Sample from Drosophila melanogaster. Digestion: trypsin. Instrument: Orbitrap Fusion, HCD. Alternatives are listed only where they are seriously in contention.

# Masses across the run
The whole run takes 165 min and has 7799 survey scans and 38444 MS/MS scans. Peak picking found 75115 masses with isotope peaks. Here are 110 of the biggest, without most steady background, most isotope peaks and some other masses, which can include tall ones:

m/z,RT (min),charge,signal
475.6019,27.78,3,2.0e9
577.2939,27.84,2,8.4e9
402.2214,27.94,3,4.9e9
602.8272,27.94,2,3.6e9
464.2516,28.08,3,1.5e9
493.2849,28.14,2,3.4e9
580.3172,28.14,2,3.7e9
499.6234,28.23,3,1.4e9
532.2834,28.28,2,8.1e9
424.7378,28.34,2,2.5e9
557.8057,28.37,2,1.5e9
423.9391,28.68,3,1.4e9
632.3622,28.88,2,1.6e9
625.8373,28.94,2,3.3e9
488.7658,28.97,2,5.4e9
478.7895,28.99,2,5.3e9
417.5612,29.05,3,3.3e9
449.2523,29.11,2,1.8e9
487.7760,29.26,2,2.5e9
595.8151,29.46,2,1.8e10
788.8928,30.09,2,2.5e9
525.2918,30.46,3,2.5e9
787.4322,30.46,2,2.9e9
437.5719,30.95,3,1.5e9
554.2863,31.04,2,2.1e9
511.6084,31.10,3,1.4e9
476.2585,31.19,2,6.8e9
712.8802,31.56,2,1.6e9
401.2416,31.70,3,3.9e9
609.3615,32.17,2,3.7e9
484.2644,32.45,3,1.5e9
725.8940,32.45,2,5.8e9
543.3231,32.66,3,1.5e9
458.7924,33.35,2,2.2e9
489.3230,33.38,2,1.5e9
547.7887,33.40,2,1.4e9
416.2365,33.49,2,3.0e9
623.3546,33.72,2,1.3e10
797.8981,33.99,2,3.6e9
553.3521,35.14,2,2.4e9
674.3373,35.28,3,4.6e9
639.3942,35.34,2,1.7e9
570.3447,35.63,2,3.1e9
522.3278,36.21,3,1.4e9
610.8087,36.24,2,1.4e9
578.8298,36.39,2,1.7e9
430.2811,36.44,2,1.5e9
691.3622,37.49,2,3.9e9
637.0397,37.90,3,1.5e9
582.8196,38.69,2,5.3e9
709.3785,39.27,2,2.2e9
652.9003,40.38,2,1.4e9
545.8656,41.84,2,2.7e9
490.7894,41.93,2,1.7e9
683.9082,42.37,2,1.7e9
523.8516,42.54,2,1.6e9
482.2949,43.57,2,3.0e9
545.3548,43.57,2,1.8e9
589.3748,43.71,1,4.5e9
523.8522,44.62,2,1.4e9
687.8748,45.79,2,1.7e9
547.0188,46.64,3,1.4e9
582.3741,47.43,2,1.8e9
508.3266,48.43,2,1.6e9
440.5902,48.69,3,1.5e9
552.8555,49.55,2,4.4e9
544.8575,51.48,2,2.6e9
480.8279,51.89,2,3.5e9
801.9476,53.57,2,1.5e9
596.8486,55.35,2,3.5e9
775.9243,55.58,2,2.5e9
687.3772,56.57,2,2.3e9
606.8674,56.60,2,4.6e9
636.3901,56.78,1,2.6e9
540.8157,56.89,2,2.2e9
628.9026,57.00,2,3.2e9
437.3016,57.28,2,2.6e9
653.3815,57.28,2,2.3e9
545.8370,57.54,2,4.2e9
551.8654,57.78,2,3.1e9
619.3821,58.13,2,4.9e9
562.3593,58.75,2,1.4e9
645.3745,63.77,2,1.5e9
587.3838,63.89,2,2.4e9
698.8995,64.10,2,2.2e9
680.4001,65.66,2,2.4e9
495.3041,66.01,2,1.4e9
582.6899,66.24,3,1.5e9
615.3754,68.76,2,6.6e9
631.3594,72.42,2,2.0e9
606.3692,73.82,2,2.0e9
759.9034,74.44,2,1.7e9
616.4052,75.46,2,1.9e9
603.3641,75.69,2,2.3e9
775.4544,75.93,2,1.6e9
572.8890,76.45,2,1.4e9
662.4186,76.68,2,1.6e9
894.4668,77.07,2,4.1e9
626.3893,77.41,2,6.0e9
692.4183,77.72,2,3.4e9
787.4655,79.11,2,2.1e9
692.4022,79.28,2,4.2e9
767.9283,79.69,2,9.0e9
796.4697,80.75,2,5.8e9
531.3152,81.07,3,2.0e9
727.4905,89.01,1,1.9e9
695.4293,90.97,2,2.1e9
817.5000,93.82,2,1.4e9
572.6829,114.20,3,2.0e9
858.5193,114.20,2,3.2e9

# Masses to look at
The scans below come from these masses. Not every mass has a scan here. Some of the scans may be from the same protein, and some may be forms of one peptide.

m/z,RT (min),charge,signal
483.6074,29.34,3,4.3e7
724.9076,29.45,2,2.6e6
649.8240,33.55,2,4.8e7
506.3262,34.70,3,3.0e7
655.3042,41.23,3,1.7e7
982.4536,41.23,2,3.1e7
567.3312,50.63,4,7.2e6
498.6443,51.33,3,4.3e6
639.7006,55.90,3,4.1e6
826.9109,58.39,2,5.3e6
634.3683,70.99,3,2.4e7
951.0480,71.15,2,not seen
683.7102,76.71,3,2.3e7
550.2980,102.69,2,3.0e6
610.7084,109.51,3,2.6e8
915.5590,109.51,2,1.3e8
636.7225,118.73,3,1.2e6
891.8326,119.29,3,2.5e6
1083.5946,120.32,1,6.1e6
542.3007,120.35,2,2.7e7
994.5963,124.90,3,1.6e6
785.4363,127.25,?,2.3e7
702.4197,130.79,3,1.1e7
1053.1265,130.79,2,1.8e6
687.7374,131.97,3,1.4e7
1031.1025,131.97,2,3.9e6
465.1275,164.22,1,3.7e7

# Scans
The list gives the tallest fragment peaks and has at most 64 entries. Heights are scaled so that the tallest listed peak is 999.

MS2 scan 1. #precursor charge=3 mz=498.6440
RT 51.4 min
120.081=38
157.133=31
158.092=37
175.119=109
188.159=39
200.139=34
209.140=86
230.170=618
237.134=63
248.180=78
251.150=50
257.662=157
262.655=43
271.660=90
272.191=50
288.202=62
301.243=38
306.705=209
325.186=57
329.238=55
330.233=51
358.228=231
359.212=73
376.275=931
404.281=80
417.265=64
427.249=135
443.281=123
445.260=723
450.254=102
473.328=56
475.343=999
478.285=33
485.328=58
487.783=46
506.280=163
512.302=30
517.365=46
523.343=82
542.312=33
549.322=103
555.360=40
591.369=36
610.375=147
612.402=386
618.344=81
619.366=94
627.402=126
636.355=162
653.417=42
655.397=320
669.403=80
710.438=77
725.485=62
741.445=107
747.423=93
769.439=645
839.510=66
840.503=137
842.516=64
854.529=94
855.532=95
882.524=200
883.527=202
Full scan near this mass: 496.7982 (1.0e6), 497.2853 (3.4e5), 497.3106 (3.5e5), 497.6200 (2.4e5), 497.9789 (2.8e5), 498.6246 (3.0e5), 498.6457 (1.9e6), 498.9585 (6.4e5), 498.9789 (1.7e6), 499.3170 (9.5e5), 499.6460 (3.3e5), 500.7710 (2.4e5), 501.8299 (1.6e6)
Peaks accounted for: 209.140 (int HV-CO) | 230.170 (tag ion) | 237.134 (int HV) | 251.150 (int LH) | 306.705 (y3^2) | 325.186 (int PIN) | 330.233 (a1) | 358.228 (b1) | 376.275 (y1) | 417.265 (a2) | 427.249 (b2-H2O) | 445.260 (b2) | 475.343 (y2) | 542.312 (b3) | 612.402 (y3) | 627.402 (a4) | 655.397 (b4) | 725.485 (y4) | 741.445 (a5) | 769.439 (b5) | 854.529 (a6) | 855.532 (a6 13C) | 882.524 (b6) | 883.527 (b6 13C)
Assignment: (tmt)-QSPINLHVK(tmt)
Confidence: very strong, 99%

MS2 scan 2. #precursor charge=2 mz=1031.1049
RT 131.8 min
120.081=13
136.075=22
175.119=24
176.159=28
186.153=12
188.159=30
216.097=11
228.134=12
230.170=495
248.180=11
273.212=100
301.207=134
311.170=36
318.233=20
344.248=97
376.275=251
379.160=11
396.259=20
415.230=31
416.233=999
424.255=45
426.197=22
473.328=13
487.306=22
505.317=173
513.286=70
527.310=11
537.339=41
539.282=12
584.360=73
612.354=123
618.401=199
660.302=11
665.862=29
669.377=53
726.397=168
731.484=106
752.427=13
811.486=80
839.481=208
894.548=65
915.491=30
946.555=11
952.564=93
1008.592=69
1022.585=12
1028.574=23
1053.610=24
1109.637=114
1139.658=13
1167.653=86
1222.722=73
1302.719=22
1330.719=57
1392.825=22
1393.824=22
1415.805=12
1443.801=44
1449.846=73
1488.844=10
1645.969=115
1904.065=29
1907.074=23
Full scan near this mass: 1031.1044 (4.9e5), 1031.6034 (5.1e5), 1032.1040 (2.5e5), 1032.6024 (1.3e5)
Peaks accounted for: 136.075 (Imm-Y) | 216.097 (int TN) | 228.134 (int GGI) | 230.170 (tag ion) | 273.212 (a1) | 301.207 (b1) | 311.170 (int PVGG) | 376.275 (y1) | 379.160 (int TNY) | 416.233 (b2) | 424.255 (int PVGGI) | 487.306 (y2-H2O) | 505.317 (y2) | 513.286 (b3) | 537.339 (int PVGGII) | 584.360 (a4) | 612.354 (b4) | 618.401 (y3) | 669.377 (b5) | 726.397 (b6) | 731.484 (y4) | 811.486 (a7) | 839.481 (b7) | 894.548 (y5) | 952.564 (b8) | 1008.592 (y6) | 1022.585 (p-NH3^2) | 1053.610 (b9) | 1109.637 (y7) | 1139.658 (a10) | 1167.653 (b10) | 1222.722 (y8) | 1302.719 (a11) | 1330.719 (b11) | 1392.825 (y10) | 1393.824 (y10 13C) | 1415.805 (a12) | 1443.801 (b12) | 1449.846 (y11) | 1645.969 (y13)
Assignment: (tmt)-ADPVGGIITNYLLEK(tmt)
Confidence: very strong, 99%

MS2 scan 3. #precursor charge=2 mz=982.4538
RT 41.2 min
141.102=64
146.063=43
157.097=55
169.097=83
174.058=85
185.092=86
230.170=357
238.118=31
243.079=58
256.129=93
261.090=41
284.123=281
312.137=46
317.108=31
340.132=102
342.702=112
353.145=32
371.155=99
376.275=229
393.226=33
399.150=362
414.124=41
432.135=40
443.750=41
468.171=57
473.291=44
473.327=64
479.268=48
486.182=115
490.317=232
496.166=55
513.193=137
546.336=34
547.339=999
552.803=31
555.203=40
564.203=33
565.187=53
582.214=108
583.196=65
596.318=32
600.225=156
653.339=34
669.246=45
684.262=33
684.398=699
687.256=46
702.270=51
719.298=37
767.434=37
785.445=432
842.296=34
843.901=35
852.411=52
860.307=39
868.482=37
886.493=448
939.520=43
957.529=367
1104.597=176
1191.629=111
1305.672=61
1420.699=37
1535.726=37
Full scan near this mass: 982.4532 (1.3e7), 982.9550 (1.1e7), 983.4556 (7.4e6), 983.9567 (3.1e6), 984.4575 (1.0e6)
Peaks accounted for: 141.102 (int PA-CO) | 146.063 (a1) | 157.097 (int SP-CO) | 169.097 (int PA) | 174.058 (b1) | 185.092 (int SP) | 230.170 (tag ion) | 238.118 (int SPA-H2O) | 243.079 (b2-H2O) | 256.129 (int SPA) | 261.090 (b2) | 284.123 (int PAD) | 317.108 (int DNS) | 340.132 (b3-H2O) | 371.155 (int SPAD) | 376.275 (y1) | 399.150 (int PADD) | 432.135 (int DDNS) | 473.291 (y2-NH3) | 490.317 (y2) | 513.193 (int PADDN) | 547.339 (y3) | 552.803 (y8^2) | 596.318 (y9^2) | 600.225 (int PADDNS) | 653.339 (y10^2) | 684.398 (y4) | 767.434 (y5-H2O) | 785.445 (y5) | 842.296 (b8-H2O) | 843.901 (y14-NH3^2) | 852.411 (y14^2) | 860.307 (b8) | 868.482 (y6-H2O) | 886.493 (y6) | 939.520 (y7-H2O) | 957.529 (y7) | 1104.597 (y8) | 1191.629 (y9) | 1305.672 (y10) | 1420.699 (y11) | 1535.726 (y12)
Assignment: (ac)-MSPADDNSFATTHGNK(tmt)
Confidence: very strong, 99%

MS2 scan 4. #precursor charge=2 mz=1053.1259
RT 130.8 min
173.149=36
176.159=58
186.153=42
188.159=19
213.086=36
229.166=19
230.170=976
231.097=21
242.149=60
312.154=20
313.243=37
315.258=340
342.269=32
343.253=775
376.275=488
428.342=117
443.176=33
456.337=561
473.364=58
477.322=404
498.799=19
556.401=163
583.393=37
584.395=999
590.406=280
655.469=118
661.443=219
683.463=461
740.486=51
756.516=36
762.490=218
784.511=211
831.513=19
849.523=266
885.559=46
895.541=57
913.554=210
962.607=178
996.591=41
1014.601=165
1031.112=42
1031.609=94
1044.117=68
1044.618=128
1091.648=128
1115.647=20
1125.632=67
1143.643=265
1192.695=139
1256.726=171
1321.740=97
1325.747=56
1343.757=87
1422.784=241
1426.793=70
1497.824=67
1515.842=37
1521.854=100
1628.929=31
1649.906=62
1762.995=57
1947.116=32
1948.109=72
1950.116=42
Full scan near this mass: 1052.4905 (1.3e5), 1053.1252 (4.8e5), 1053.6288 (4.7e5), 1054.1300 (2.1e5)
Peaks accounted for: 213.086 (int TE-H2O) | 230.170 (tag ion) | 231.097 (int TE) | 242.149 (int LQ) | 315.258 (a1) | 343.253 (b1) | 376.275 (y1) | 428.342 (a2) | 456.337 (b2) | 477.322 (y2) | 556.401 (a3) | 584.395 (b3) | 590.406 (y3) | 655.469 (a4) | 661.443 (y4) | 683.463 (b4) | 756.516 (a5) | 762.490 (y5) | 784.511 (b5) | 831.513 (y6-H2O) | 849.523 (y6) | 885.559 (a6) | 895.541 (b6-H2O) | 913.554 (b6) | 962.607 (y7) | 996.591 (b7-H2O) | 1014.601 (b7) | 1044.117 (p-H2O^2) | 1044.618 (p-NH3^2) | 1091.648 (y8) | 1115.647 (a8) | 1125.632 (b8-H2O) | 1143.643 (b8) | 1192.695 (y9) | 1256.726 (b9) | 1321.740 (y10) | 1325.747 (b10-H2O) | 1343.757 (b10) | 1422.784 (y11) | 1426.793 (b11-H2O) | 1497.824 (b12-H2O) | 1515.842 (b12) | 1521.854 (y12) | 1628.929 (b13) | 1649.906 (y13) | 1762.995 (y14)
Assignment: (tmt)-LLQVTETELSTALTK(tmt)
Confidence: very strong, 99%

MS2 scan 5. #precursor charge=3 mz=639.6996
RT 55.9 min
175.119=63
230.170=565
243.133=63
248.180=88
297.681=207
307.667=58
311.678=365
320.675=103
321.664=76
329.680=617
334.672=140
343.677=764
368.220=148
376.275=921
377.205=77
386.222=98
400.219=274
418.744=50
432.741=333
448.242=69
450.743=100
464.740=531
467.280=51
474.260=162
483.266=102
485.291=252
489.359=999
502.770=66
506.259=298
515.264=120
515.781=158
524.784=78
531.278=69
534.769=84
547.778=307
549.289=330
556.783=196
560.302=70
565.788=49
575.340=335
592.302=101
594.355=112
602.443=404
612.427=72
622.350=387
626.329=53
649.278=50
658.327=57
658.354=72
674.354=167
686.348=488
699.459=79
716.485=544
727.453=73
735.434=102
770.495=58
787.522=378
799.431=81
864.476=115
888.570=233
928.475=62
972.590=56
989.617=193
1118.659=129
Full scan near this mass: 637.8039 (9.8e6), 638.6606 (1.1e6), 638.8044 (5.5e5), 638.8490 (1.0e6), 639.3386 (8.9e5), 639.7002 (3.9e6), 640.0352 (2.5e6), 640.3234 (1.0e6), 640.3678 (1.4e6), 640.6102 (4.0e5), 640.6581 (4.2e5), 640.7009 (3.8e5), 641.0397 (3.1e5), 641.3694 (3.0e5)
Peaks accounted for: 230.170 (tag ion) | 243.133 (int LE) | 334.672 (b4-H2O^2) | 343.677 (b4^2) | 376.275 (y1) | 377.205 (b1) | 400.219 (b5^2) | 448.242 (b2) | 464.740 (b6^2) | 485.291 (b3-CH4SO) | 489.359 (y2) | 506.259 (b7-H2O^2) | 515.264 (b7^2) | 531.278 (b3-H2O) | 549.289 (b3) | 556.783 (b8-H2O^2) | 565.788 (b8^2) | 592.302 (b9-H2O^2) | 602.443 (y3) | 622.350 (b4-CH4SO) | 658.327 (b10^2) | 658.354 (a4) | 686.348 (b4) | 699.459 (y4-NH3) | 716.485 (y4) | 735.434 (y11^2) | 770.495 (y5-NH3) | 787.522 (y5) | 799.431 (b5) | 864.476 (b6-CH4SO) | 888.570 (y6) | 928.475 (b6) | 972.590 (y7-NH3) | 989.617 (y7) | 1118.659 (y8)
Assignment: (tmt)-M(ox)ATHLETTANLLK(tmt)
Confidence: very strong, 99%

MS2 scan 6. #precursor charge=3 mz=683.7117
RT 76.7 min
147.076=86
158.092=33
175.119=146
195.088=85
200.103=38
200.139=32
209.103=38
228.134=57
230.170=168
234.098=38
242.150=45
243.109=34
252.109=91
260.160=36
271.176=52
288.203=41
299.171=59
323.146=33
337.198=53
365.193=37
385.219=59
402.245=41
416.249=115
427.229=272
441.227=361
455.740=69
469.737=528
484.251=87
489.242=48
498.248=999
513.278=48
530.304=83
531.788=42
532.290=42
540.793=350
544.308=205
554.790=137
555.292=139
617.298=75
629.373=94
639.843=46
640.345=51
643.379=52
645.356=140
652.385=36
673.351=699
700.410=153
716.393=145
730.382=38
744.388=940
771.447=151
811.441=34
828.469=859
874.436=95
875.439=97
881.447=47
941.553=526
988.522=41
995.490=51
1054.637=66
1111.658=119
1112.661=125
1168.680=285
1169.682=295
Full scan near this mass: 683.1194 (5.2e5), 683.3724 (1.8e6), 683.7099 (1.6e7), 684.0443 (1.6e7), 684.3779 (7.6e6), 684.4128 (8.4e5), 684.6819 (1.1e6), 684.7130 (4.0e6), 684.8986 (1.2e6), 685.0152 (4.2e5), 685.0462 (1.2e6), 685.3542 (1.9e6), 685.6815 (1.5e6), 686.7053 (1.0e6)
Peaks accounted for: 158.092 (y1-NH3) | 175.119 (y1) | 195.088 (int HG) | 200.103 (int GAA) | 200.139 (int VQ-CO) | 209.103 (int AH) | 228.134 (int VQ) | 230.170 (tag ion) | 242.150 (int IGA) | 243.109 (int QN) | 252.109 (int HGG) | 271.176 (y2-NH3) | 288.203 (y2) | 299.171 (int AVQ) | 323.146 (int AHGG) | 365.193 (int HGGI) | 385.219 (y3-NH3) | 402.245 (y3) | 416.249 (b1) | 441.227 (b5^2) | 469.737 (b6^2) | 489.242 (b7-H2O^2) | 498.248 (b7^2) | 513.278 (y4-NH3) | 530.304 (y4) | 544.308 (b2) | 554.790 (b8^2) | 555.292 (b8^2 13C) | 629.373 (y5) | 639.843 (b10^2) | 640.345 (b10^2 13C) | 645.356 (a3) | 673.351 (b3) | 700.410 (y6) | 716.393 (a4) | 744.388 (b4) | 771.447 (y7) | 811.441 (y8-NH3) | 828.469 (y8) | 881.447 (b5) | 941.553 (y9) | 995.490 (b7) | 1054.637 (y10) | 1111.658 (y11) | 1112.661 (y11 13C) | 1168.680 (y12) | 1169.682 (y12 13C)
Assignment: (tmt)-WQEAHGGIIGAAVQNLR
Confidence: very strong, 99%

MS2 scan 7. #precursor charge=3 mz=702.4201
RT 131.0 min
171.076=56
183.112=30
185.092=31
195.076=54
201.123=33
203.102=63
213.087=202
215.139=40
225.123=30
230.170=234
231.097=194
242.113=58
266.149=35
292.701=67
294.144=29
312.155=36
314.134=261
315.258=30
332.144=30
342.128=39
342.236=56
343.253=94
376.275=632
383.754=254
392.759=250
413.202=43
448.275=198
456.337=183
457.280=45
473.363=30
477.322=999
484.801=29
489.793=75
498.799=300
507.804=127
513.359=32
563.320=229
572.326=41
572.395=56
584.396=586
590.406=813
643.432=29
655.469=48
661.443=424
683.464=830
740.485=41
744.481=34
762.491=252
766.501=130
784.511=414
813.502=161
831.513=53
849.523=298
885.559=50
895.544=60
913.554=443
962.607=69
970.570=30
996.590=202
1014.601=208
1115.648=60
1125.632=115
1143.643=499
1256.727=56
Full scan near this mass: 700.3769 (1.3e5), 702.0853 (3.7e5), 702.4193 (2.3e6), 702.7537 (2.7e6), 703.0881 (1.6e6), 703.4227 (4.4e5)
Same neutral mass as scan 4, at another charge and at about the same time. Shared peaks include that scan's b9, y1, y2, y3, y4, y5, y6 and y7.
Peaks accounted for: 183.112 (int VT-H2O) | 201.123 (int VT) | 203.102 (int TE-CO) | 213.087 (int TE-H2O) | 215.139 (int LT) | 230.170 (tag ion) | 231.097 (int TE) | 314.134 (int TET-H2O) | 315.258 (a1) | 332.144 (int TET) | 343.253 (b1) | 376.275 (y1) | 456.337 (b2) | 477.322 (y2) | 572.395 (y3-H2O) | 584.396 (b3) | 590.406 (y3) | 643.432 (y4-H2O) | 655.469 (a4) | 661.443 (y4) | 683.464 (b4) | 744.481 (y5-H2O) | 762.491 (y5) | 766.501 (b5-H2O) | 784.511 (b5) | 831.513 (y6-H2O) | 849.523 (y6) | 885.559 (a6) | 895.544 (b6-H2O) | 913.554 (b6) | 962.607 (y7) | 996.590 (b7-H2O) | 1014.601 (b7) | 1115.648 (a8) | 1125.632 (b8-H2O) | 1143.643 (b8) | 1256.727 (b9)
Assignment: (tmt)-LLQVTETELSTALTK(tmt)
Confidence: very strong, 99%

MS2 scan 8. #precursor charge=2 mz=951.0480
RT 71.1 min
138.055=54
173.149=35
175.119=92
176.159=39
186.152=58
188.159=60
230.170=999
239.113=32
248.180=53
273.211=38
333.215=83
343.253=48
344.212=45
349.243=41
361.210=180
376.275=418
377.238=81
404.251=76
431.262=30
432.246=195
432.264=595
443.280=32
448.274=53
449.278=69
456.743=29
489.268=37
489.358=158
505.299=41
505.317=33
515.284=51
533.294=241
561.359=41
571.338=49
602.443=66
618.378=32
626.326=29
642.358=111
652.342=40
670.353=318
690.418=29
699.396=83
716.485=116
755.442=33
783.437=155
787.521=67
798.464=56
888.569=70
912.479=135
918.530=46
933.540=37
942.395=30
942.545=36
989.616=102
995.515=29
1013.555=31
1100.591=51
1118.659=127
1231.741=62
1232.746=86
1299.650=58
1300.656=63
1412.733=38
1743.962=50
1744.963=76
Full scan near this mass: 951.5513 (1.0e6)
Compared with scan 5, the neutral mass is about 16.00 Da lighter. Recurring here: scan 5's y1, y2, y3, y4, y5, y6, y7 and y8. Moved by the same mass: that scan's b1 to 361.210, b2 to 432.246, b3 to 533.294, b4 to 670.353, b5 to 783.437.
Peaks accounted for: 230.170 (tag ion) | 239.113 (int TH) | 333.215 (a1) | 361.210 (b1) | 376.275 (y1) | 404.251 (a2) | 432.246 (b2) | 456.743 (b6^2) | 489.358 (y2) | 505.299 (a3) | 515.284 (b3-H2O) | 533.294 (b3) | 602.443 (y3) | 642.358 (a4) | 652.342 (b4-H2O) | 670.353 (b4) | 716.485 (y4) | 755.442 (a5) | 783.437 (b5) | 787.521 (y5) | 888.569 (y6) | 912.479 (b6) | 989.616 (y7) | 995.515 (b7-H2O) | 1118.659 (y8) | 1231.741 (y9) | 1232.746 (y9 13C) | 1299.650 (b10) | 1300.656 (b10 13C) | 1412.733 (b11)
Assignment: (tmt)-MATHLETTANLLK(tmt)
Confidence: very strong, 99%

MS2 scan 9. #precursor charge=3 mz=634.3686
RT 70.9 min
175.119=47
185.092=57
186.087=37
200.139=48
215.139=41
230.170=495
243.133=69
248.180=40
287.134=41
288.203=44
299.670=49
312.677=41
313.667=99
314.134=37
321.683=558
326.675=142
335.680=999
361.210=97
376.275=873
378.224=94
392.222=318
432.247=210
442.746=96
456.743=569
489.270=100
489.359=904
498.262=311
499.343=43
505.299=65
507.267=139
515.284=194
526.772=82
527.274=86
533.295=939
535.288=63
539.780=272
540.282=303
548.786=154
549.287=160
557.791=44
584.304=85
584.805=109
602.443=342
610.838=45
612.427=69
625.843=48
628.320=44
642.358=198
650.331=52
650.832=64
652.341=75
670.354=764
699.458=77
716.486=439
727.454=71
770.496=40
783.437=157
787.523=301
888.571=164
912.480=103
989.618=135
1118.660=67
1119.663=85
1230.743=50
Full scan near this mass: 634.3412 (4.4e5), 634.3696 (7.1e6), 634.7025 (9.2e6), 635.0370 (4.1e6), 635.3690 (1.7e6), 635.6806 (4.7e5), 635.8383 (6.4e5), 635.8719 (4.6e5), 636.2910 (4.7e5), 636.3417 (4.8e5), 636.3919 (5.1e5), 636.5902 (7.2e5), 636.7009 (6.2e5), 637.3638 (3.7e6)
Same neutral mass as scan 8, at another charge and at about the same time. Shared peaks include that scan's y1, y2, y3, y4, y5, y6, y7 and y8.
Peaks accounted for: 186.087 (int AN) | 215.139 (int LE-CO) | 230.170 (tag ion) | 243.133 (int LE) | 287.134 (int TAN) | 326.675 (b4-H2O^2) | 335.680 (b4^2) | 361.210 (b1) | 376.275 (y1) | 392.222 (b5^2) | 432.247 (b2) | 456.743 (b6^2) | 489.359 (y2) | 498.262 (b7-H2O^2) | 505.299 (a3) | 507.267 (b7^2) | 515.284 (b3-H2O) | 533.295 (b3) | 548.786 (b8-H2O^2) | 549.287 (b8-H2O^2 13C) | 557.791 (b8^2) | 584.304 (b9-H2O^2) | 584.805 (b9-H2O^2 13C) | 602.443 (y3) | 642.358 (a4) | 650.331 (b10^2) | 650.832 (b10^2 13C) | 652.341 (b4-H2O) | 670.354 (b4) | 699.458 (y4-NH3) | 716.486 (y4) | 770.496 (y5-NH3) | 783.437 (b5) | 787.523 (y5) | 888.571 (y6) | 912.480 (b6) | 989.618 (y7) | 1118.660 (y8) | 1119.663 (y8 13C)
Assignment: (tmt)-MATHLETTANLLK(tmt)
Confidence: very strong, 99%

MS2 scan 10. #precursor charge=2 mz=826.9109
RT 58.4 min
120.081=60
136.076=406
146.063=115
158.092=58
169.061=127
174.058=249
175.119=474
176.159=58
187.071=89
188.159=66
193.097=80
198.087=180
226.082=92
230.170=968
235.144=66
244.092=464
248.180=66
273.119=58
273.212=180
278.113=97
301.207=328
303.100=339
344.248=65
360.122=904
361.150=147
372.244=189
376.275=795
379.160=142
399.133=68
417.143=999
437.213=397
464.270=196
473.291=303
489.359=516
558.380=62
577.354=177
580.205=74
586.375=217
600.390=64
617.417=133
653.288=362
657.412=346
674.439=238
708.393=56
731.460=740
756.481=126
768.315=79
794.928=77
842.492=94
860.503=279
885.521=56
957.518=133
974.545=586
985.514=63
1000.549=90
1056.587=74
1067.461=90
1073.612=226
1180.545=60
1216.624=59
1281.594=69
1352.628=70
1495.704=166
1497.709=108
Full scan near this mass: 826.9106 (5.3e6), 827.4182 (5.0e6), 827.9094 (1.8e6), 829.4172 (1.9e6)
Peaks accounted for: 136.076 (Imm-Y) | 146.063 (a1) | 169.061 (int EG-H2O) | 174.058 (b1) | 187.071 (int EG) | 226.082 (int NE-H2O) | 230.170 (tag ion) | 244.092 (int NE) | 278.113 (int GGY) | 303.100 (b2) | 360.122 (b3) | 376.275 (y1) | 399.133 (b4-H2O) | 417.143 (b4) | 489.359 (y2) | 580.205 (b5) | 600.390 (y3-NH3) | 617.417 (y3) | 657.412 (y4-NH3) | 674.439 (y4) | 731.460 (y5) | 842.492 (y6-H2O) | 860.503 (y6) | 957.518 (y7-NH3) | 974.545 (y7) | 1056.587 (y8-NH3) | 1073.612 (y8)
Assignment: (ac)-MEGGYVNEGGQLK(tmt)
Confidence: very strong, 99%
Further peaks fit a co-eluting peptide: (tmt)-AATIAVEDTDFDR, 2+, precursor 826.92. Ions: 175.119 (y1) | 372.244 (b2) | 437.213 (y3) | 473.291 (b3) | 586.375 (b4) | 653.288 (y5) | 756.481 (b6) | 768.315 (y6) | 885.521 (b7) | 1000.549 (b8) | 1067.461 (y9) | 1180.545 (y10) | 1216.624 (b10) | 1281.594 (y11) | 1352.628 (y12)

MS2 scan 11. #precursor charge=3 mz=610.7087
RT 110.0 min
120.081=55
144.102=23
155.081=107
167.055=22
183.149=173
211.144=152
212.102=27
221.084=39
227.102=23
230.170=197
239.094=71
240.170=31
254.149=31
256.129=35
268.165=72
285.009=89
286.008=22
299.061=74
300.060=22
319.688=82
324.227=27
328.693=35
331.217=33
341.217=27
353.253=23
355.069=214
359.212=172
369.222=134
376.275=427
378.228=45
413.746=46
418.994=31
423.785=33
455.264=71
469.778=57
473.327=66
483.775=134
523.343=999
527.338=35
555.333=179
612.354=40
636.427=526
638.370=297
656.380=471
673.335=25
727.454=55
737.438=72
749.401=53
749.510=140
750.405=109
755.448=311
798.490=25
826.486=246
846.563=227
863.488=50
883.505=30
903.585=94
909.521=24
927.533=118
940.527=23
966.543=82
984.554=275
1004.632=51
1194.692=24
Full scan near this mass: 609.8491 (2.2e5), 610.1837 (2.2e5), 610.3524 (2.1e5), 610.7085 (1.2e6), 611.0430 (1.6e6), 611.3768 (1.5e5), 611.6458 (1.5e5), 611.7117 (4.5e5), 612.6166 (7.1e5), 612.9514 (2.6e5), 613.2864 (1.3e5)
Peaks accounted for: 120.081 (Imm-F) | 155.081 (int GP) | 183.149 (int PL-CO) | 211.144 (int PL) | 230.170 (tag ion) | 256.129 (int TGP) | 268.165 (int GPL) | 324.227 (int PLI) | 331.217 (a1) | 359.212 (b1) | 376.275 (y1) | 423.785 (y5^2) | 523.343 (y2) | 527.338 (a3) | 555.333 (b3) | 636.427 (y3) | 638.370 (b4-H2O) | 656.380 (b4) | 727.454 (y12-H2O^2) | 737.438 (b5-H2O) | 749.510 (y4) | 755.448 (b5) | 798.490 (a6) | 826.486 (b6) | 846.563 (y5) | 903.585 (y6) | 909.521 (b7-H2O) | 927.533 (b7) | 966.543 (b8-H2O) | 984.554 (b8) | 1004.632 (y7) | 1194.692 (b10)
Assignment: (tmt)-EPVTVATGPLIFK(tmt)
Confidence: very strong, 99%

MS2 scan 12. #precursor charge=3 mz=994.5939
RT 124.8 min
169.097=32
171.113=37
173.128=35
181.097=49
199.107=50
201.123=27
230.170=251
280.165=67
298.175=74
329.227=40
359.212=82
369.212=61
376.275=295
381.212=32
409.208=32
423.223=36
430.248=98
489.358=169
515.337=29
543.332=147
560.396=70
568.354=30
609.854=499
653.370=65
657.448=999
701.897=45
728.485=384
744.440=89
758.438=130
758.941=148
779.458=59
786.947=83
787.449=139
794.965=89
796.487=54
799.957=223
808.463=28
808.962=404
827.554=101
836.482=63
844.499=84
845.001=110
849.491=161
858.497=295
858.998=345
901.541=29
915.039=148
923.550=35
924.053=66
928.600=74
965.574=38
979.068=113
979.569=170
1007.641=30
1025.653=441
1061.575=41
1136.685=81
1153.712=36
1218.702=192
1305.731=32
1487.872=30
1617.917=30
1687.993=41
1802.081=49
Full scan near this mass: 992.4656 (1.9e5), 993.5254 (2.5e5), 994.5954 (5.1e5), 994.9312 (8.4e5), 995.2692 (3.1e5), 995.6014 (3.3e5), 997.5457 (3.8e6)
Peaks accounted for: 169.097 (int AP) | 171.113 (int VA) | 173.128 (int TV-CO) | 181.097 (int PT-H2O) | 199.107 (int PT) | 201.123 (int TV) | 230.170 (tag ion) | 280.165 (int SPL-H2O) | 298.175 (int SPL) | 329.227 (y4^2) | 359.212 (b1) | 369.212 (int PTVA) | 376.275 (y1) | 423.223 (int PPID) | 430.248 (b2) | 489.358 (y2) | 515.337 (a3) | 543.332 (b3) | 560.396 (y3) | 568.354 (y9-H2O^2) | 609.854 (b9^2) | 653.370 (b10^2) | 657.448 (y4) | 701.897 (b11^2) | 728.485 (y5) | 758.438 (b12^2) | 758.941 (b12^2 13C) | 779.458 (b5-NH3) | 796.487 (b5) | 799.957 (b13-H2O^2) | 808.962 (b13^2) | 827.554 (y6) | 849.491 (b14-H2O^2) | 858.497 (b14^2) | 858.998 (b14^2 13C) | 915.039 (b15^2) | 928.600 (y7) | 979.068 (b16^2) | 979.569 (b16^2 13C) | 1007.641 (y8-H2O) | 1025.653 (y8) | 1136.685 (y9-NH3) | 1153.712 (y9) | 1218.702 (b9) | 1305.731 (b10)
Assignment: (tmt)-EALPRPPIDSPLTVIQPTVAPALK(tmt)
Confidence: very strong, 99%

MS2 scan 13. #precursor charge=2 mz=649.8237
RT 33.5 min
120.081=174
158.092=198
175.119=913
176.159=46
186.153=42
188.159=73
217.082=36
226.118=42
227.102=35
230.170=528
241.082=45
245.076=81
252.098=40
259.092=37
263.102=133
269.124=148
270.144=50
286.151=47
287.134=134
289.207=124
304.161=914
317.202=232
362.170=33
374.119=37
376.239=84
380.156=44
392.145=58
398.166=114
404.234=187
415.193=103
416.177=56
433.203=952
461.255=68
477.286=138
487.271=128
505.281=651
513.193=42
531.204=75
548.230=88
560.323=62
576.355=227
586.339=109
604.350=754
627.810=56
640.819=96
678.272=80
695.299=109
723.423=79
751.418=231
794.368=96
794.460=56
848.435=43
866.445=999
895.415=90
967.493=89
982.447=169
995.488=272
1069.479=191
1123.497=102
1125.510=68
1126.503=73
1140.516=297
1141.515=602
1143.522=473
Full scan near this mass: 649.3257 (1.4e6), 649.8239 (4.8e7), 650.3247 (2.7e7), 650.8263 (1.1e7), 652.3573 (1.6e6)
Peaks accounted for: 120.081 (Imm-F) | 158.092 (y1-NH3) | 175.119 (y1) | 217.082 (int DE-CO) | 230.170 (tag ion) | 241.082 (int EE-H2O) | 245.076 (int DE) | 259.092 (int EE) | 263.102 (int FD) | 286.151 (y2-H2O) | 287.134 (y2-NH3) | 289.207 (a1) | 304.161 (y2) | 317.202 (b1) | 362.170 (int VFD) | 374.119 (int DEE) | 376.239 (a2) | 392.145 (int FDE) | 404.234 (b2) | 415.193 (y3-H2O) | 416.177 (y3-NH3) | 433.203 (y3) | 477.286 (a3) | 487.271 (b3-H2O) | 505.281 (b3) | 531.204 (y4-NH3) | 548.230 (y4) | 576.355 (a4) | 586.339 (b4-H2O) | 604.350 (b4) | 640.819 (p-H2O^2) | 678.272 (y5-NH3) | 695.299 (y5) | 723.423 (a5) | 751.418 (b5) | 794.368 (y6) | 848.435 (b6-H2O) | 866.445 (b6) | 895.415 (y7) | 967.493 (a7) | 982.447 (y8) | 995.488 (b7)
Assignment: (tmt)-SSTVFDEER
Confidence: very strong, 99%

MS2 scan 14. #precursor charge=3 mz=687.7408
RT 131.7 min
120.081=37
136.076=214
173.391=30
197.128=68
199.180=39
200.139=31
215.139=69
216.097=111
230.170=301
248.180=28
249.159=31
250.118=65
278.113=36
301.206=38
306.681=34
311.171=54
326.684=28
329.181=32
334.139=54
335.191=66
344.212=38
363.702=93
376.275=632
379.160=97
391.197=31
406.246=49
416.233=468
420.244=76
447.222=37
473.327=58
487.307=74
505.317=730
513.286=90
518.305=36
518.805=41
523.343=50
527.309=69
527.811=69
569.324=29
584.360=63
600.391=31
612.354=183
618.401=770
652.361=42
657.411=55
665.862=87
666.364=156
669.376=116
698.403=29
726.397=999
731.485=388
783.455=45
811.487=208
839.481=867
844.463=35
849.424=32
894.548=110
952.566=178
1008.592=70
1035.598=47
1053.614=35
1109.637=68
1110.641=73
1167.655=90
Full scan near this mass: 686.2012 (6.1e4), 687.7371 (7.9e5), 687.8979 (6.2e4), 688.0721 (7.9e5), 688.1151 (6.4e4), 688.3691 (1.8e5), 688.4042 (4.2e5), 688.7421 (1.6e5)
The same neutral mass as scan 2, in a different charge state and at about the same time. Shared peaks include that scan's b10, y1, y2, y3, y4, y5, y6 and y7.
Peaks accounted for: 136.076 (Imm-Y) | 197.128 (int PV) | 215.139 (int IT) | 216.097 (int TN) | 230.170 (tag ion) | 250.118 (int NY-CO) | 278.113 (int NY) | 301.206 (b1) | 311.171 (int PVGG) | 329.181 (int ITN) | 376.275 (y1) | 379.160 (int TNY) | 391.197 (int NYL) | 416.233 (b2) | 487.307 (y2-H2O) | 505.317 (y2) | 513.286 (b3) | 584.360 (a4) | 600.391 (y3-H2O) | 612.354 (b4) | 618.401 (y3) | 669.376 (b5) | 698.403 (a6) | 726.397 (b6) | 731.485 (y4) | 811.487 (a7) | 839.481 (b7) | 894.548 (y5) | 952.566 (b8) | 1008.592 (y6) | 1035.598 (b9-H2O) | 1053.614 (b9) | 1109.637 (y7) | 1110.641 (y7 13C) | 1167.655 (b10)
Assignment: (tmt)-ADPVGGIITNYLLEK(tmt)
Confidence: strong, 90%

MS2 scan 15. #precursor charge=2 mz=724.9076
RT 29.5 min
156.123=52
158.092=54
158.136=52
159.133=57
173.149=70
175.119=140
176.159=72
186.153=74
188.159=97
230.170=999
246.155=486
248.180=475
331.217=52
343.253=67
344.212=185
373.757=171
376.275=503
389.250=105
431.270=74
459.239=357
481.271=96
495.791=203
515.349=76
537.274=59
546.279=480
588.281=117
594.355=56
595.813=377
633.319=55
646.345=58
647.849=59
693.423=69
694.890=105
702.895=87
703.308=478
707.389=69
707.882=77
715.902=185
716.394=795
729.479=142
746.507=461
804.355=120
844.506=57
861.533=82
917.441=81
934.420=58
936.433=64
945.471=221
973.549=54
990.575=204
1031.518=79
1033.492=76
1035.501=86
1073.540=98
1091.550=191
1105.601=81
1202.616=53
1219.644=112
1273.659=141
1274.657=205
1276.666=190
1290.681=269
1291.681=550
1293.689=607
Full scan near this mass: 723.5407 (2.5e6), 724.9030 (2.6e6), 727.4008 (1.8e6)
Peaks accounted for: 230.170 (tag ion) | 344.212 (b1) | 373.757 (y4^2) | 376.275 (y1) | 431.270 (y5^2) | 459.239 (b2) | 495.791 (y6^2) | 515.349 (y2-NH3) | 537.274 (b7^2) | 588.281 (b3) | 703.308 (b4) | 715.902 (p-H2O^2) | 716.394 (p-NH3^2) | 729.479 (y4-NH3) | 746.507 (y4) | 804.355 (b5) | 844.506 (y5-NH3) | 861.533 (y5) | 917.441 (b6) | 973.549 (y6-NH3) | 990.575 (y6) | 1073.540 (b7) | 1105.601 (y7)
Assignment: (tmt)-NDEDTLRK(tmt)
Confidence: very strong, 99%

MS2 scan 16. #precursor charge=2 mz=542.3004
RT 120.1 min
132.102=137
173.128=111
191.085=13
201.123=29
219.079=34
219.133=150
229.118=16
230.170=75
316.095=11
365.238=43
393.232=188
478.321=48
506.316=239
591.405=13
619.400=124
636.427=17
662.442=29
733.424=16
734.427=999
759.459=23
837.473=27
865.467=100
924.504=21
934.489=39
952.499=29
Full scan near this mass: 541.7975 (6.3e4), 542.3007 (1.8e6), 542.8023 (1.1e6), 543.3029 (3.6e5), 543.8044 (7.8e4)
Peaks accounted for: 132.102 (y1) | 191.085 (int MS-CO) | 201.123 (y2-H2O) | 219.079 (int MS) | 219.133 (y2) | 229.118 (int LD) | 230.170 (tag ion) | 365.238 (a1) | 393.232 (b1) | 478.321 (a2) | 506.316 (b2) | 591.405 (a3) | 619.400 (b3) | 734.427 (b4) | 837.473 (a5) | 865.467 (b5) | 924.504 (a6) | 934.489 (b6-H2O) | 952.499 (b6)
Assignment: (tmt)-YILDMSI
Confidence: very strong, 99%

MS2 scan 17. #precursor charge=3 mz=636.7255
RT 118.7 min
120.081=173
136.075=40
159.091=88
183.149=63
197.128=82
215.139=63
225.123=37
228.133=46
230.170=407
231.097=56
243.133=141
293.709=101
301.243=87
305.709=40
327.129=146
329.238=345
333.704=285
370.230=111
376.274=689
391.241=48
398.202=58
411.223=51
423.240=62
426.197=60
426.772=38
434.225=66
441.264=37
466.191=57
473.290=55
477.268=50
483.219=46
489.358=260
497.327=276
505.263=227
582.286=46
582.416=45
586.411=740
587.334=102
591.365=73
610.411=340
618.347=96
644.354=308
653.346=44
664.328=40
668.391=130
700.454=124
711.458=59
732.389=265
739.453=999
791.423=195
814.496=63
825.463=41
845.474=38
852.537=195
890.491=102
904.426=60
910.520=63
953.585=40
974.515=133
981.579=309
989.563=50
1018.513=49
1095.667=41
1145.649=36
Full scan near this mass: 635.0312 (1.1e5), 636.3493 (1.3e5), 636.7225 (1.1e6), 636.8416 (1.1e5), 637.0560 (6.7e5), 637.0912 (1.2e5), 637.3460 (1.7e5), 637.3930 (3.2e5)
Peaks accounted for: 215.139 (int LE-CO) | 225.123 (int LE-H2O) | 228.133 (int LN) | 230.170 (tag ion) | 243.133 (int LE) | 293.709 (y3^2) | 301.243 (a1) | 329.238 (b1) | 376.274 (y1) | 411.223 (int PALE) | 489.358 (y2) | 497.327 (b3) | 582.416 (a4) | 586.411 (y3) | 610.411 (b4) | 653.346 (int PALELE) | 700.454 (y4) | 711.458 (a5) | 739.453 (b5) | 814.496 (y5) | 852.537 (b6) | 953.585 (a7) | 981.579 (b7)
Assignment: (tmt)-VPALELELNNPIK(tmt)
Confidence: very strong, 99%

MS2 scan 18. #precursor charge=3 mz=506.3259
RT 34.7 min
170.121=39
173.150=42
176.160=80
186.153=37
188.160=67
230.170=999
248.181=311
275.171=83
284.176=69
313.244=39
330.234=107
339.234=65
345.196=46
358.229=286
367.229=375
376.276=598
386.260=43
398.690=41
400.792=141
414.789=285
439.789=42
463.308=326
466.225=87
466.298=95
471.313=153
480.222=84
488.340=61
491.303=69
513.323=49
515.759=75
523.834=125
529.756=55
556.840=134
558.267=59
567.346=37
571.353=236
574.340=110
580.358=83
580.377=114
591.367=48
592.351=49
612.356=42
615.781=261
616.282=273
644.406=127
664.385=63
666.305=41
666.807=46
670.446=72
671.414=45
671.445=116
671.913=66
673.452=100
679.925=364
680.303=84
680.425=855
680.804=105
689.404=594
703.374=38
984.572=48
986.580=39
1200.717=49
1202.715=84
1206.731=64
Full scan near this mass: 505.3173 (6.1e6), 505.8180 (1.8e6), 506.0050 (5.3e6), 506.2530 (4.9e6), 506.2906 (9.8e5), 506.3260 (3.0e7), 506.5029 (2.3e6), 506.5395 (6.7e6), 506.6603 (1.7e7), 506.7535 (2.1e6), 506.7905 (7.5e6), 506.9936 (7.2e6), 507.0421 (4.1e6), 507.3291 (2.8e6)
Peaks accounted for: 230.170 (tag ion) | 330.234 (a1) | 358.229 (b1) | 376.276 (y1) | 414.789 (b3^2) | 471.313 (b2) | 491.303 (y2) | 523.834 (y5^2) | 571.353 (b6^2) | 574.340 (y3-H2O) | 580.377 (y6^2) | 592.351 (y3) | 689.404 (y4)
Assignment: (tmt)-QLK(tmt)PTDK(tmt)
Confidence: very strong, 99%

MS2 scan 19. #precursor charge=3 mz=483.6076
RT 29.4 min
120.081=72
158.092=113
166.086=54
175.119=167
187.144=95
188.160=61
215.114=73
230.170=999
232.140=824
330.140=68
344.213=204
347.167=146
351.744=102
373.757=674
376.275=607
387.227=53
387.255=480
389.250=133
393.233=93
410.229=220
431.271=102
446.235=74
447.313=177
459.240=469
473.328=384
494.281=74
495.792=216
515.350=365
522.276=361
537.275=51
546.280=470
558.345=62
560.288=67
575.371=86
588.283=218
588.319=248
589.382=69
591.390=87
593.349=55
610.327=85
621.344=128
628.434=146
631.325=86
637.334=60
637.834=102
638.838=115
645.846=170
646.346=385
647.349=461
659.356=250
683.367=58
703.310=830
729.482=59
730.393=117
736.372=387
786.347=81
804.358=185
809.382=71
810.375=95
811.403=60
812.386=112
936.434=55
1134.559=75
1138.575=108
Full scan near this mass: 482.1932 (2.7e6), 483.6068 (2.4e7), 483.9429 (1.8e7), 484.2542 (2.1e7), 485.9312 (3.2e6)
The same neutral mass as scan 15, at another charge and at about the same time. Shared peaks include that scan's b3, b4, b5, b7^2, y1, y4^2, y5^2 and y6^2.
Peaks accounted for: 230.170 (tag ion) | 344.213 (b1) | 373.757 (y4^2) | 376.275 (y1) | 431.271 (y5^2) | 459.240 (b2) | 495.792 (y6^2) | 515.350 (y2-NH3) | 537.275 (b7^2) | 560.288 (a3) | 588.283 (b3) | 628.434 (y3-NH3) | 703.310 (b4) | 729.482 (y4-NH3) | 786.347 (b5-H2O) | 804.358 (b5)
Assignment: (tmt)-NDEDTLRK(tmt)
Confidence: very strong, 99%

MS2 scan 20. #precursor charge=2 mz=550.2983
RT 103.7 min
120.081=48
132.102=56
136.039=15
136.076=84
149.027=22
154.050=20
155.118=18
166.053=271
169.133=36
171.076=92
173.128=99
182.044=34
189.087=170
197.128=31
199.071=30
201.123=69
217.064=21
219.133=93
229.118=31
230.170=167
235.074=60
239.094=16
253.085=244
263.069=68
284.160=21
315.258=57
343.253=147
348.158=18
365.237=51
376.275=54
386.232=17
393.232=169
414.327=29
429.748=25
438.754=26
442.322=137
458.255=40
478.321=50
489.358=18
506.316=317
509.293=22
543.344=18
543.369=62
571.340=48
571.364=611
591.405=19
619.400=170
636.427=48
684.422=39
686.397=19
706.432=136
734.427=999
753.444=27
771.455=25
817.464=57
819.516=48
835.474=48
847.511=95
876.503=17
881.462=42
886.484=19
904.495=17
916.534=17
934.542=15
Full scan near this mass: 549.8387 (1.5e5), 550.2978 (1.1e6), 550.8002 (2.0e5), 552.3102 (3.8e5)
Compared with scan 16, this peptide measures about 16.00 Da heavier. Recurring here: that scan's b1, b2, b3, b4, y1 and y2. Moved by the same mass: scan 16's b5 to 881.462.
Peaks accounted for: 132.102 (y1) | 136.076 (Imm-Y) | 201.123 (y2-H2O) | 219.133 (y2) | 230.170 (tag ion) | 348.158 (y3-H2O) | 365.237 (a1) | 393.232 (b1) | 478.321 (a2) | 506.316 (b2) | 591.405 (a3) | 619.400 (b3) | 706.432 (a4) | 734.427 (b4) | 817.464 (b5-CH4SO) | 881.462 (b5) | 904.495 (b6-CH4SO)
Assignment: (tmt)-YILDM(ox)SI
Confidence: very strong, 99%

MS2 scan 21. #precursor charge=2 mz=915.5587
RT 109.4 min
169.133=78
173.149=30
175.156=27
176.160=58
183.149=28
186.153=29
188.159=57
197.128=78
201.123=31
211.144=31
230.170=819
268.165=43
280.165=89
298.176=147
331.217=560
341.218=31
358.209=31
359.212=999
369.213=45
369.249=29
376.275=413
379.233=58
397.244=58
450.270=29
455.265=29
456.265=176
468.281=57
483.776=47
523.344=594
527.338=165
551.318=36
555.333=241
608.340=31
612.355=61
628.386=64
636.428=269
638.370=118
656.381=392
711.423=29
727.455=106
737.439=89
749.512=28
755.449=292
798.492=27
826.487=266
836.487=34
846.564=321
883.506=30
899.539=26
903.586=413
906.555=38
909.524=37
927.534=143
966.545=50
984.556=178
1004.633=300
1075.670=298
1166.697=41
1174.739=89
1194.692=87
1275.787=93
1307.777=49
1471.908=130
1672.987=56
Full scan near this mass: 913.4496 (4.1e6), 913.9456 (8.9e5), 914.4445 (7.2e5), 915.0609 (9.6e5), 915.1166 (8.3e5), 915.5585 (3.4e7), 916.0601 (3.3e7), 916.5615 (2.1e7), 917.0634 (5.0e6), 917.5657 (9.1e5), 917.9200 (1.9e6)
The same neutral mass as scan 11, at another charge. Shared peaks include scan 11's b10, y1, y2, y3, y4, y5, y6 and y7.
Peaks accounted for: 169.133 (int PV-CO) | 183.149 (int PL-CO) | 197.128 (int PV) | 201.123 (int VT) | 211.144 (int PL) | 230.170 (tag ion) | 268.165 (int GPL) | 280.165 (int PVT-H2O) | 298.176 (int PVT) | 331.217 (a1) | 359.212 (b1) | 369.213 (int TGPL) | 376.275 (y1) | 397.244 (int PVTV) | 456.265 (b2) | 468.281 (int PVTVA) | 523.344 (y2) | 527.338 (a3) | 555.333 (b3) | 628.386 (a4) | 636.428 (y3) | 638.370 (b4-H2O) | 656.381 (b4) | 727.455 (y12-H2O^2) | 737.439 (b5-H2O) | 749.512 (y4) | 755.449 (b5) | 798.492 (a6) | 826.487 (b6) | 846.564 (y5) | 899.539 (a7) | 903.586 (y6) | 906.555 (p-H2O^2) | 909.524 (b7-H2O) | 927.534 (b7) | 966.545 (b8-H2O) | 984.556 (b8) | 1004.633 (y7) | 1075.670 (y8) | 1166.697 (a10) | 1174.739 (y9) | 1194.692 (b10) | 1275.787 (y10) | 1307.777 (b11) | 1471.908 (y12)
Assignment: (tmt)-EPVTVATGPLIFK(tmt)
Confidence: very strong, 99%

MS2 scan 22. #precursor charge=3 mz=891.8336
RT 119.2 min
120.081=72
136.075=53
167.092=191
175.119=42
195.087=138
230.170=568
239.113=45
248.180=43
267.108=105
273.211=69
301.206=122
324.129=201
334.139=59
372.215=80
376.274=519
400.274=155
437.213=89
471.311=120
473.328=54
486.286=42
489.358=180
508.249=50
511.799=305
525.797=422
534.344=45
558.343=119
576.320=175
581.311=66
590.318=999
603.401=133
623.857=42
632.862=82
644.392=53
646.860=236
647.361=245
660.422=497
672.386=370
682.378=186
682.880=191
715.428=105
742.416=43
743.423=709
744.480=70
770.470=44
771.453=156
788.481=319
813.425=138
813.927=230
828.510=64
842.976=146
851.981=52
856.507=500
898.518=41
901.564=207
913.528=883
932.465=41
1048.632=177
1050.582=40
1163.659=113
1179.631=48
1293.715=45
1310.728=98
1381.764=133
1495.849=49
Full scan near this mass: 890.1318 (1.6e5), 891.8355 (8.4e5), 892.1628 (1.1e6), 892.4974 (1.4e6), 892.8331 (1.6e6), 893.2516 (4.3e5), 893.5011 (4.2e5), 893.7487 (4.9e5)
Peaks accounted for: 120.081 (Imm-F) | 167.092 (int GH-CO) | 195.087 (int GH) | 230.170 (tag ion) | 239.113 (int HE-CO) | 267.108 (int HE) | 273.211 (a1) | 301.206 (b1) | 324.129 (int GHE) | 334.139 (int AFD) | 376.274 (y1) | 400.274 (b2) | 437.213 (int IGHE) | 471.311 (b3) | 489.358 (y2) | 525.797 (b9^2) | 558.343 (b4) | 581.311 (b10-H2O^2) | 590.318 (b10^2) | 603.401 (y3) | 644.392 (a5) | 646.860 (b11^2) | 647.361 (b11^2 13C) | 660.422 (y4) | 672.386 (b5) | 682.378 (b12^2) | 682.880 (b12^2 13C) | 715.428 (a6) | 743.423 (b6) | 771.453 (y5-NH3) | 788.481 (y5) | 813.425 (b14^2) | 813.927 (b14^2 13C) | 828.510 (a7) | 856.507 (b7) | 901.564 (y6) | 913.528 (b8) | 1048.632 (y7) | 1050.582 (b9) | 1163.659 (y8) | 1179.631 (b10) | 1310.728 (y9) | 1381.764 (y10)
Assignment: (tmt)-AVASNAIGHEIAFDFLQGNIK(tmt)
Confidence: very strong, 99%

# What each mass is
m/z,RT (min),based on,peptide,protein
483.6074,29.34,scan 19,(tmt)-NDEDTLRK(tmt),pHCl-1
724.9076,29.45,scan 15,(tmt)-NDEDTLRK(tmt),pHCl-1
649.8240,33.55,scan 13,(tmt)-SSTVFDEER,Myo31DF
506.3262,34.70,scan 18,(tmt)-QLK(tmt)PTDK(tmt),Myo31DF
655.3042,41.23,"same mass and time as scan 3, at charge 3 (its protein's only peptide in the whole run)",(ac)-MSPADDNSFATTHGNK(tmt),GH08457p (Q9VUF9) (rests on one peptide)
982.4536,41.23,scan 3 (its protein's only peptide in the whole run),(ac)-MSPADDNSFATTHGNK(tmt),GH08457p (Q9VUF9) (rests on one peptide)
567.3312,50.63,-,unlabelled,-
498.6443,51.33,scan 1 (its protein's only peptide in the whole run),(tmt)-QSPINLHVK(tmt),CAH7 (rests on one peptide)
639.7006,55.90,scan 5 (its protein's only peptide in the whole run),(tmt)-M(ox)ATHLETTANLLK(tmt),Pcd (rests on one peptide)
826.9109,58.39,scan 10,(ac)-MEGGYVNEGGQLK(tmt),sda
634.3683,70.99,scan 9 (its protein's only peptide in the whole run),(tmt)-MATHLETTANLLK(tmt),Pcd (rests on one peptide)
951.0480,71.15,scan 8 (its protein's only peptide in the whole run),(tmt)-MATHLETTANLLK(tmt),Pcd (rests on one peptide)
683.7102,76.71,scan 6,(tmt)-WQEAHGGIIGAAVQNLR,pHCl-1
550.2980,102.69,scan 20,(tmt)-YILDM(ox)SI,Mecr
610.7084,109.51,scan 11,(tmt)-EPVTVATGPLIFK(tmt),Mecr
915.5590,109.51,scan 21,(tmt)-EPVTVATGPLIFK(tmt),Mecr
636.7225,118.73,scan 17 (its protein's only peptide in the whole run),(tmt)-VPALELELNNPIK(tmt),ND-B17 (rests on one peptide)
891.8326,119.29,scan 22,(tmt)-AVASNAIGHEIAFDFLQGNIK(tmt),sda
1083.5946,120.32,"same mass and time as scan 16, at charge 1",(tmt)-YILDMSI,Mecr
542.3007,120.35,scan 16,(tmt)-YILDMSI,Mecr
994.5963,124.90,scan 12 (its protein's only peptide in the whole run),(tmt)-EALPRPPIDSPLTVIQPTVAPALK(tmt),mora (rests on one peptide)
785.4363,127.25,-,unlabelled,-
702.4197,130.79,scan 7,(tmt)-LLQVTETELSTALTK(tmt),Myo31DF
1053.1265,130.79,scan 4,(tmt)-LLQVTETELSTALTK(tmt),Myo31DF
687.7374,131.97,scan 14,(tmt)-ADPVGGIITNYLLEK(tmt),Myo31DF
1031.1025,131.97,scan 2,(tmt)-ADPVGGIITNYLLEK(tmt),Myo31DF
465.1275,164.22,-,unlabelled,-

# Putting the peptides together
- Scans 2, 4, 7, 13, 14 and 18: 4 peptides of Unconventional myosin ID (Myo31DF, Q23978). These scans cover residues 172-186, 299-313, 484-490 and 592-600 of its 1011 residues.
- Scans 6, 15 and 19: 2 peptides of PH-sensitive chloride channel 1, isoform N (pHCl-1, M9PI70). These scans cover residues 521-528 and 743-759 of its 978 residues.
- Scans 10 and 22: 2 peptides of AT30002p (sda, Q9VBA3). These scans cover residues 1-13 and 962-982 of its 1071 residues.
- Scans 11, 16, 20 and 21: 2 peptides of Enoyl-[acyl-carrier-protein] reductase, mitochondrial (Mecr, Q9V6U9). These scans cover residues 270-282 and 351-357 of its 357 residues.